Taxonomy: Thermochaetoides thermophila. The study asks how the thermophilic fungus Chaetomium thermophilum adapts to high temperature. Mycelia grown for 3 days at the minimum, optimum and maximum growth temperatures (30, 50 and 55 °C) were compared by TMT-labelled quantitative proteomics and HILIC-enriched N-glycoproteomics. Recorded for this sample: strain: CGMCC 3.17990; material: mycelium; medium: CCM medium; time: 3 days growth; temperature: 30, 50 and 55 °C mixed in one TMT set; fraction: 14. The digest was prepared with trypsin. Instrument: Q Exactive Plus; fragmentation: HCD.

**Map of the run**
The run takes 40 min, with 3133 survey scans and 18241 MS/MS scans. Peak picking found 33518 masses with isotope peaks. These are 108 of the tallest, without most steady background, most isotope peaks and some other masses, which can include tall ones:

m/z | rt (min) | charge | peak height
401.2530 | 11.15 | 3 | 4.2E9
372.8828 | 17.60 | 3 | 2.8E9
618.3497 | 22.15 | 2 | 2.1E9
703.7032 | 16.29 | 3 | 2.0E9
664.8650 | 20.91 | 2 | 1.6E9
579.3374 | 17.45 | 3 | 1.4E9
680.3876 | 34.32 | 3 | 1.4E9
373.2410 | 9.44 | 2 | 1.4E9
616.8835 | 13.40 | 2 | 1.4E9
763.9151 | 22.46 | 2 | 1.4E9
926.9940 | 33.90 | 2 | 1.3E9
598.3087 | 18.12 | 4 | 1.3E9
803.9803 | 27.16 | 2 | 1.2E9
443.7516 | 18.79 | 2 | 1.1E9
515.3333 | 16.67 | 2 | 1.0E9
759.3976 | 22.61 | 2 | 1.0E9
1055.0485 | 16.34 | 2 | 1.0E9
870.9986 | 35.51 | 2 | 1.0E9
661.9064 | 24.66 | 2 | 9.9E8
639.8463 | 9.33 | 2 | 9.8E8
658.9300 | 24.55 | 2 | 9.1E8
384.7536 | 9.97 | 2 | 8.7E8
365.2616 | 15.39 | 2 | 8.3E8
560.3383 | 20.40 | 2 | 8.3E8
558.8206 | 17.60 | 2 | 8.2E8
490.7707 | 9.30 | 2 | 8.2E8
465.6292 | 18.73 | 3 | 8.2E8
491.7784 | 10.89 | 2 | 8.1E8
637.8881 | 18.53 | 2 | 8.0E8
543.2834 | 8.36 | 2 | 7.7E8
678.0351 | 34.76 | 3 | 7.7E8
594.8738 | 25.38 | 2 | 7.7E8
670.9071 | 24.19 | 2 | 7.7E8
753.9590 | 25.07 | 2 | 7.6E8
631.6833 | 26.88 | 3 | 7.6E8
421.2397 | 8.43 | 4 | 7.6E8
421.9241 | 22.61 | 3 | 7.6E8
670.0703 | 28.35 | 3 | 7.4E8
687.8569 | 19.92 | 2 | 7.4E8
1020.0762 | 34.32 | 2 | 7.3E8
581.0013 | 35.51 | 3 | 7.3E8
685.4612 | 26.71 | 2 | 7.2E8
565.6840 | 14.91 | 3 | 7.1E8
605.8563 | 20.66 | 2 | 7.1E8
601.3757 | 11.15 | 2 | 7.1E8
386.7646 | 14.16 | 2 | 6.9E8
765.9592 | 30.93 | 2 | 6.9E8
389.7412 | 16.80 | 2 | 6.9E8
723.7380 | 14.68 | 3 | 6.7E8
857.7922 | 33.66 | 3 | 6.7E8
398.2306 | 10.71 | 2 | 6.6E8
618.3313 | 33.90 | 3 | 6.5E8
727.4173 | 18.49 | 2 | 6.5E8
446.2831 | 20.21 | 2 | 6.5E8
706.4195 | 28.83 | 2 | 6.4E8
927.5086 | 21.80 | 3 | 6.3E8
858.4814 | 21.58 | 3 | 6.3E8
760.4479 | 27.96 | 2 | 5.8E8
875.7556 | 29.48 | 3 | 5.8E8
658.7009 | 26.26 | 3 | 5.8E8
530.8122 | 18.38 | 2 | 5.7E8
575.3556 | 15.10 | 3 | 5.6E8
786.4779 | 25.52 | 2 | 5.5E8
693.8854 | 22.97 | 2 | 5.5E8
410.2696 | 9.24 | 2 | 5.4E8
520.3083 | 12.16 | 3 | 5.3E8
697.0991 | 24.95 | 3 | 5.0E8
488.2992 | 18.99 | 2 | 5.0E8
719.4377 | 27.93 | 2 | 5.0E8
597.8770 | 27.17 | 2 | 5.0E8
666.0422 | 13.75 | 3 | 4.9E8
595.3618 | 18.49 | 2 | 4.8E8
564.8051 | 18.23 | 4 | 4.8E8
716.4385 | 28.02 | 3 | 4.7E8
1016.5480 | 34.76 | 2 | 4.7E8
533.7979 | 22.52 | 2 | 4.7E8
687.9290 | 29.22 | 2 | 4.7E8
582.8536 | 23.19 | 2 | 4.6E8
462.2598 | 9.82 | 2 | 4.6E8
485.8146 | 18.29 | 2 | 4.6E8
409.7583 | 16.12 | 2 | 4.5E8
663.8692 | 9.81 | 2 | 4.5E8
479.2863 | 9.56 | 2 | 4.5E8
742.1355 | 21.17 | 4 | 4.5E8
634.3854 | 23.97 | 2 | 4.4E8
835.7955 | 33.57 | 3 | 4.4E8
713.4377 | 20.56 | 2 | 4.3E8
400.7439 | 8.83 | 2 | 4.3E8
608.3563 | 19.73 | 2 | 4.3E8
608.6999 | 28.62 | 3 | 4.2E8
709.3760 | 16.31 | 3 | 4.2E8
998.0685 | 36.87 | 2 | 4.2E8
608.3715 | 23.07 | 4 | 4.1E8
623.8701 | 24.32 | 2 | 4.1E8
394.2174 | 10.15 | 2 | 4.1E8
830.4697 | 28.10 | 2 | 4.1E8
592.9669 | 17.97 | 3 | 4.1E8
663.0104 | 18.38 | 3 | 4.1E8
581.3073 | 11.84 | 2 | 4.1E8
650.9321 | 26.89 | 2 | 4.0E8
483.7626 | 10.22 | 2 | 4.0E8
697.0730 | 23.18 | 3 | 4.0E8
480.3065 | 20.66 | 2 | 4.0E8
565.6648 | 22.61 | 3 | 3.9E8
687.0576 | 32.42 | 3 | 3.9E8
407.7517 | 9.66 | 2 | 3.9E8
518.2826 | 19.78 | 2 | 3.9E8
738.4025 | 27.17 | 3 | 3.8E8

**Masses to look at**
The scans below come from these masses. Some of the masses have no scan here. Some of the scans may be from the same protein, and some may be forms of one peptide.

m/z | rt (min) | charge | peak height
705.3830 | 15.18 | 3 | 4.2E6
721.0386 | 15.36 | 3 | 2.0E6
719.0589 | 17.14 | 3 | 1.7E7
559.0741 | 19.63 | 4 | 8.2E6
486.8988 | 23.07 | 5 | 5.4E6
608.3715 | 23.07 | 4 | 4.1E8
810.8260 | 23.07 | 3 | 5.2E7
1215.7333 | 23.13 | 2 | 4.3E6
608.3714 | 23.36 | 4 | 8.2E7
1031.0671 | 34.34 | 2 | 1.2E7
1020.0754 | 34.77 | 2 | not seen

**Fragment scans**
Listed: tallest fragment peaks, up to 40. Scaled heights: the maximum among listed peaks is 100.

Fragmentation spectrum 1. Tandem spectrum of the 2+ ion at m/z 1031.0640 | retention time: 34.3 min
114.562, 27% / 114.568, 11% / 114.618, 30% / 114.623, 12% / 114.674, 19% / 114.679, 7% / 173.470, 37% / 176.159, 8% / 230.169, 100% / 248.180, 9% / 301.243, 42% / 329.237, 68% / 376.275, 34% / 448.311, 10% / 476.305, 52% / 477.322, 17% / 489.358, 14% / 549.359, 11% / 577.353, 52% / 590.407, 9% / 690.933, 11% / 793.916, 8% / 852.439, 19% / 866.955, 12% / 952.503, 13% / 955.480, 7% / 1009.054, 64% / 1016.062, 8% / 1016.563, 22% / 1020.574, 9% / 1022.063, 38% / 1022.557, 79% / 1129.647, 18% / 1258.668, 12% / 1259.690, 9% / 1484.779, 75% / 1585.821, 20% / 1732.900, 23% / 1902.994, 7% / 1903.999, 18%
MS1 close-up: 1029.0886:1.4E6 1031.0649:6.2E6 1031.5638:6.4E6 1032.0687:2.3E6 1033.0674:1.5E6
Fragment assignments: none
Proposed peptide: unassigned

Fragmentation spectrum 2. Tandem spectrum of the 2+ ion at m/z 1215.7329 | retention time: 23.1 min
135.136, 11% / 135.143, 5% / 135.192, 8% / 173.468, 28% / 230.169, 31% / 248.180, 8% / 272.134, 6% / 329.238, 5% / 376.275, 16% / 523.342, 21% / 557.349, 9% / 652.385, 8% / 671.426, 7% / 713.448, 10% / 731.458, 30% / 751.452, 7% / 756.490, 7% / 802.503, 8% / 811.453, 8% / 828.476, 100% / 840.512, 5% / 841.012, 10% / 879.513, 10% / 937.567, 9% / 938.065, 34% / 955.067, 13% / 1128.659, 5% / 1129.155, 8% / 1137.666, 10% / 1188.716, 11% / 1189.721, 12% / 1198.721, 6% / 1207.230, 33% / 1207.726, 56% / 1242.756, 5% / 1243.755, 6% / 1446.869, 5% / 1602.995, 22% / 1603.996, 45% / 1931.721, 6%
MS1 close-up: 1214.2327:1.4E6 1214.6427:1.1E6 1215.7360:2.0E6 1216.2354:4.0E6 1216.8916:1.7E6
Fragment assignments: 376.275 = y1, 523.342 = y2, 652.385 = y3, 751.452 = y4, 879.513 = y5, 1188.716 = y8, 1602.995 = y10, 937.567 = y12^2, 329.238 = b1, 557.349 = b3, 713.448 = b4, 828.476 = b5, 1242.756 = b7, 840.512 = b11^2, 811.453 = b5-NH3, 1207.230 = parent-NH3^2, 272.134 = int DR, 230.169 = tag ion, 841.012 = b11^2 M+1, 1189.721 = y8 M+1, 1207.726 = parent-NH3^2 M+1, 1243.755 = b7 M+1
Proposed peptide: (+229.16)-VIDRN(+0.98)GK(+229.16)PVIQVEFK(+229.16)
Assignment confidence: 0.99

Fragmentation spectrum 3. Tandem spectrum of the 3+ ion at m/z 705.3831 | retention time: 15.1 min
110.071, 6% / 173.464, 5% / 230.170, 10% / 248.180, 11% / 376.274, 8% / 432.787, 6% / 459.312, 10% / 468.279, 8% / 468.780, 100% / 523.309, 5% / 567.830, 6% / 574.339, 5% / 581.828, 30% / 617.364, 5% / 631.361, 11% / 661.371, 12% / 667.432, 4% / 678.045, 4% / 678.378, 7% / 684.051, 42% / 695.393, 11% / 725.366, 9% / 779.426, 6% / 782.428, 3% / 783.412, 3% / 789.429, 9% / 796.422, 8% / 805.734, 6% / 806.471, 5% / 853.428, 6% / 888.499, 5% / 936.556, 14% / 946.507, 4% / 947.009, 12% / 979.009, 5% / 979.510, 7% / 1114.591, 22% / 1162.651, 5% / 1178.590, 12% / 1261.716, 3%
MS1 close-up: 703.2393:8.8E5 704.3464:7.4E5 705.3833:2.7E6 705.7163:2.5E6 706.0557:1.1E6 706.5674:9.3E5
Fragment assignments: 376.274 = y1, 523.309 = y2, 725.366 = y4, 853.428 = y5, 1178.590 = y8, 936.556 = b4, 468.780 = b4^2, 1162.651 = b6, 581.828 = b6^2, 1261.716 = b7, 631.361 = b7^2, 695.393 = b8^2, 796.422 = b10^2, 459.312 = y2-CH4SO, 574.339 = y3-CH4SO, 661.371 = y4-CH4SO, 789.429 = y5-CH4SO, 888.499 = y6-CH4SO, 1114.591 = y8-CH4SO, 684.051 = parent-CH4SO^3, 230.170 = tag ion
Proposed peptide: (+229.16)-K(+229.16)FSDPEVQSDM(+15.99)K(+229.16)
Assignment confidence: 0.99

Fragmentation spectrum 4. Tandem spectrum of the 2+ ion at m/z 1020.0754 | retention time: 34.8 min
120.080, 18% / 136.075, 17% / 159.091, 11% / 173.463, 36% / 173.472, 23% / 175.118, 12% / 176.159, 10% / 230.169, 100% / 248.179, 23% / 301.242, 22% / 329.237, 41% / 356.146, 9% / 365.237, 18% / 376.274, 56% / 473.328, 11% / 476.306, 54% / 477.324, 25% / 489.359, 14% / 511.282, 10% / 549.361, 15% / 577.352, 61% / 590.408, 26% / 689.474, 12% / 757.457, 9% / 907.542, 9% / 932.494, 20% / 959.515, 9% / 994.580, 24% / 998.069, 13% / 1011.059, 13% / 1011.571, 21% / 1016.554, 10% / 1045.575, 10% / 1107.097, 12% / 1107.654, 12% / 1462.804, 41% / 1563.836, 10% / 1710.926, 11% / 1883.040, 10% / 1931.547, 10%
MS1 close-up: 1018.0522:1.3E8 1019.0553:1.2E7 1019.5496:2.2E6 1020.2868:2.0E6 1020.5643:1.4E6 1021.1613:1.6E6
Fragment assignments: 376.274 = y1, 477.324 = y2, 590.408 = y3, 689.474 = y4, 907.542 = y6, 994.580 = y7, 1107.654 = y8, 1462.804 = y11, 1563.836 = y12, 1710.926 = y13, 329.237 = b1, 476.306 = b2, 577.352 = b3, 932.494 = b6, 1045.575 = b7, 301.242 = a1, 549.361 = a3, 1011.059 = parent-H2O^2, 1011.571 = parent-NH3^2, 356.146 = int PEE, 120.080 = Imm-F, 230.169 = tag ion
Proposed peptide: (+229.16)-VFTPEEISSMVLTK(+229.16)
Assignment confidence: 0.99

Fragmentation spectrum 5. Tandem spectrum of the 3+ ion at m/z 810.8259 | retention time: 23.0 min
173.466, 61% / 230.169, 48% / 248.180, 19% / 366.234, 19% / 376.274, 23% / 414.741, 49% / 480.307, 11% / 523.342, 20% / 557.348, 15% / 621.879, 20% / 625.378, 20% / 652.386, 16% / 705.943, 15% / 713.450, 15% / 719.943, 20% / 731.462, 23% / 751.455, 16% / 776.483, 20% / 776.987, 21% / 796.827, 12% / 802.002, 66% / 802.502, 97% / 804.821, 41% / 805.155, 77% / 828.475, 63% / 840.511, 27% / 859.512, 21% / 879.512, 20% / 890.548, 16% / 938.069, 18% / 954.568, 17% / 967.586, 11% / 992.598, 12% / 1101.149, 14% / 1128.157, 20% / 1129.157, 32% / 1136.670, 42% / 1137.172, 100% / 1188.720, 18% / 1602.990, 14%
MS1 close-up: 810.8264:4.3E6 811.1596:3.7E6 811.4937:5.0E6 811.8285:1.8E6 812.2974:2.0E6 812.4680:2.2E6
Same neutral mass as scan 2, in a different charge state and at about the same time. Shared peaks include scan 2's b11^2, y1, y2, y3, y4, y5, y8 and y10.
Fragment assignments: 376.274 = y1, 523.342 = y2, 652.386 = y3, 751.455 = y4, 879.512 = y5, 992.598 = y6, 1188.720 = y8, 1602.990 = y10, 802.002 = y10^2, 859.512 = y11^2, 625.378 = y12^3, 557.348 = b3, 713.450 = b4, 828.475 = b5, 414.741 = b5^2, 621.879 = b7^2, 719.943 = b9^2, 776.483 = b10^2, 840.511 = b11^2, 954.568 = b13^2, 804.821 = parent-H2O^3, 805.155 = parent-NH3^3, 230.169 = tag ion, 776.987 = b10^2 M+1, 802.502 = y10^2 M+1
Proposed peptide: (+229.16)-VIDRN(+0.98)GK(+229.16)PVIQVEFK(+229.16)
Assignment confidence: 0.99

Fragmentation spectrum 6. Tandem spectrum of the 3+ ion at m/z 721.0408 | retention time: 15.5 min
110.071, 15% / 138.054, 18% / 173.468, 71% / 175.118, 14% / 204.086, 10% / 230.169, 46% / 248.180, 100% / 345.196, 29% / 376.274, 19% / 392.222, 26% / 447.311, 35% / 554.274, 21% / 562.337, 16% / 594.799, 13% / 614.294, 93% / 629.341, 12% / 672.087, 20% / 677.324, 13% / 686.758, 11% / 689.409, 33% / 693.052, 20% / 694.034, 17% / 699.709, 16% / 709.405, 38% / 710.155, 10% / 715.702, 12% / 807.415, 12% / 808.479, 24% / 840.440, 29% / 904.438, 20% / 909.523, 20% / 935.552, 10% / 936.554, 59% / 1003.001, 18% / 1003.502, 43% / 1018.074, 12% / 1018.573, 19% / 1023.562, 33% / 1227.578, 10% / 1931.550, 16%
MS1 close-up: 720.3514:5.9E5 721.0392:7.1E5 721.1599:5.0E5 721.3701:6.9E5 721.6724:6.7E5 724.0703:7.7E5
Fragment assignments: 376.274 = y1, 447.311 = y2, 562.337 = y3, 709.405 = y4, 808.479 = y5, 909.523 = y6, 1023.562 = y7, 629.341 = y9^2, 345.196 = b1, 904.438 = b6, 677.324 = b10^2, 840.440 = b6-CH4SO, 699.709 = parent-CH4SO^3, 110.071 = Imm-H, 230.169 = tag ion
Proposed peptide: (+229.16)-N(+0.98)QVAM(+15.99)NPHNTVFDAK(+229.16)
Assignment confidence: 0.95

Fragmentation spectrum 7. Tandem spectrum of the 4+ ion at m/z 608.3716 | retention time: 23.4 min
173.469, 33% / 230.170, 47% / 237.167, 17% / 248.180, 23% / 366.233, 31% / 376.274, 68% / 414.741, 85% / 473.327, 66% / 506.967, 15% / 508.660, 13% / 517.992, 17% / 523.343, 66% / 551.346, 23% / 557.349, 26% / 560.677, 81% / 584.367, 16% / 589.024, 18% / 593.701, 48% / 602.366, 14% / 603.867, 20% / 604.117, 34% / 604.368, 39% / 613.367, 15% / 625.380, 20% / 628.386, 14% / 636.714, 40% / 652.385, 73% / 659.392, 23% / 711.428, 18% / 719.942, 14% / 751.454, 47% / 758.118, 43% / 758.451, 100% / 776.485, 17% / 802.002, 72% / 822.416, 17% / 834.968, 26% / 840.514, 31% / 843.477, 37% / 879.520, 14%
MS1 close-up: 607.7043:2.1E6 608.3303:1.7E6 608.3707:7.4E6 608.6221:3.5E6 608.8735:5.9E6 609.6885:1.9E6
Same neutral mass as scan 5, at another charge and at about the same time. Recurring here: scan 5's b11^2, y1, y2, y3, y4, y5, y10^2 and y12^3.
Fragment assignments: 376.274 = y1, 523.343 = y2, 652.385 = y3, 751.454 = y4, 879.520 = y5, 802.002 = y10^2, 625.380 = y12^3, 557.349 = b3, 414.741 = b5^2, 719.942 = b9^2, 776.485 = b10^2, 517.992 = b10^3, 840.514 = b11^2, 560.677 = b11^3, 593.701 = b12^3, 636.714 = b13^3, 613.367 = b7-NH3^2, 711.428 = b9-NH3^2, 603.867 = parent-H2O^4, 604.117 = parent-NH3^4, 230.170 = tag ion, 604.368 = parent-NH3^4 M+1
Proposed peptide: (+229.16)-VIDRN(+0.98)GK(+229.16)PVIQVEFK(+229.16)
Assignment confidence: 0.99

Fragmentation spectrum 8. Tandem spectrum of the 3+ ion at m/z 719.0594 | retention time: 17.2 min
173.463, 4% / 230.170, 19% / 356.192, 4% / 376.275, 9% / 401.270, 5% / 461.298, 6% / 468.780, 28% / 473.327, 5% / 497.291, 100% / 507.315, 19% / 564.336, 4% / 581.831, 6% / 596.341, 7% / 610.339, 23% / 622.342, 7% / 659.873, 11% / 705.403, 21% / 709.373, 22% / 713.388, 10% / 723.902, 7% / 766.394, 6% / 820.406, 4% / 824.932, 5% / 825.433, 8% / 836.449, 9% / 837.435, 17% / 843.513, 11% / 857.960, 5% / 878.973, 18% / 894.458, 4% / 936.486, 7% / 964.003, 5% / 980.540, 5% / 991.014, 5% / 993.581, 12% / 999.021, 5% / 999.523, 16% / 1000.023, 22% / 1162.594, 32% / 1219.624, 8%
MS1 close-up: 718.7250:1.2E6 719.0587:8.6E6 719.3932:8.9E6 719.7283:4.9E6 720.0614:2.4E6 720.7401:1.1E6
Fragment assignments: 376.275 = y1, 507.315 = y2, 622.342 = y3, 709.373 = y4, 837.435 = y5, 1162.594 = y8, 993.581 = b4, 497.291 = b4^2, 610.339 = b6^2, 659.873 = b7^2, 723.902 = b8^2, 824.932 = b10^2, 820.406 = y5-NH3, 713.388 = parent-NH3^3, 230.170 = tag ion, 825.433 = b10^2 M+1
Proposed peptide: (+229.16)-K(+229.16)FSD(+57.02)PEVQSDMK(+229.16)
Assignment confidence: 0.70

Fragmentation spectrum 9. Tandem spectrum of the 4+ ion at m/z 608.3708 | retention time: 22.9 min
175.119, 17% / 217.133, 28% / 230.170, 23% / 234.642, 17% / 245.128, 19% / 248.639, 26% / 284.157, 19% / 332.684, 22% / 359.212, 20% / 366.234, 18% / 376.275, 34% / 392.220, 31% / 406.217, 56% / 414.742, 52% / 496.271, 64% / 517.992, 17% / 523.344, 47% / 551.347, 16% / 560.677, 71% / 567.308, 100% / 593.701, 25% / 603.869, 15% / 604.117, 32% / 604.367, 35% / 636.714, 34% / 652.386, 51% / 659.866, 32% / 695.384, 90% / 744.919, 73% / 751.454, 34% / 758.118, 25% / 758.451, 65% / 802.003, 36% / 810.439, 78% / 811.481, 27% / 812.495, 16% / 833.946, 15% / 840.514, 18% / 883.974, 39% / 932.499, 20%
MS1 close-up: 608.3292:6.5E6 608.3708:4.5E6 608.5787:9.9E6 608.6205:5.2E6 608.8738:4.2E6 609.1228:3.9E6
Same neutral mass as scan 5, in a different charge state and at about the same time. Shared peaks include that scan's b5^2, b11^2, y1, y2, y3, y4 and y10^2.
Fragment assignments: 376.275 = y1, 523.344 = y2, 652.386 = y3, 751.454 = y4, 802.003 = y10^2, 414.742 = b5^2, 517.992 = b10^3, 840.514 = b11^2, 560.677 = b11^3, 593.701 = b12^3, 636.714 = b13^3, 603.869 = parent-H2O^4, 604.117 = parent-NH3^4, 230.170 = tag ion, 604.367 = parent-NH3^4 M+1
Proposed peptide: (+229.16)-VIDRN(+0.98)GK(+229.16)PVIQVEFK(+229.16)
Assignment confidence: 0.65

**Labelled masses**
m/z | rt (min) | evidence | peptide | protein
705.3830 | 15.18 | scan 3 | (+229.16)-K(+229.16)FSDPEVQSDM(+15.99)K(+229.16) | Heat shock protein 70-like protein (G0RYP6)
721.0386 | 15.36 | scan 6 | (+229.16)-N(+0.98)QVAM(+15.99)NPHNTVFDAK(+229.16) | Heat shock protein 70-like protein (G0RYP6)
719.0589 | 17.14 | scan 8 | (+229.16)-K(+229.16)FSD(+57.02)PEVQSDMK(+229.16) (uncertain) | Heat shock protein 70-like protein (G0RYP6), if the peptide is right
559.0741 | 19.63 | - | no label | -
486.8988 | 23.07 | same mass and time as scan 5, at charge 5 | (+229.16)-VIDRN(+0.98)GK(+229.16)PVIQVEFK(+229.16) | Heat shock protein 70-like protein (G0RYP6)
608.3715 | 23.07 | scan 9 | (+229.16)-VIDRN(+0.98)GK(+229.16)PVIQVEFK(+229.16) (uncertain) | Heat shock protein 70-like protein (G0RYP6), if the peptide is right
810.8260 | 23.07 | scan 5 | (+229.16)-VIDRN(+0.98)GK(+229.16)PVIQVEFK(+229.16) | Heat shock protein 70-like protein (G0RYP6)
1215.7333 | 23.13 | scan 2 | (+229.16)-VIDRN(+0.98)GK(+229.16)PVIQVEFK(+229.16) | Heat shock protein 70-like protein (G0RYP6)
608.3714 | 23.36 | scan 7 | (+229.16)-VIDRN(+0.98)GK(+229.16)PVIQVEFK(+229.16) | Heat shock protein 70-like protein (G0RYP6)
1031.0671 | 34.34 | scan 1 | no label | -
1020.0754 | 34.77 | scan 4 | (+229.16)-VFTPEEISSMVLTK(+229.16) | Heat shock protein 70-like protein (G0RYP6)

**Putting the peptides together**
- Scans 2, 3, 4, 5, 6 and 7: 4 peptides of Heat shock protein 70-like protein (CTHT_0007430, G0RYP6, Chaetomium thermophilum). These scans cover residues 55-69, 75-86, 92-106 and 111-124 of its 649 residues. Scans 8 and 9 may belong here too.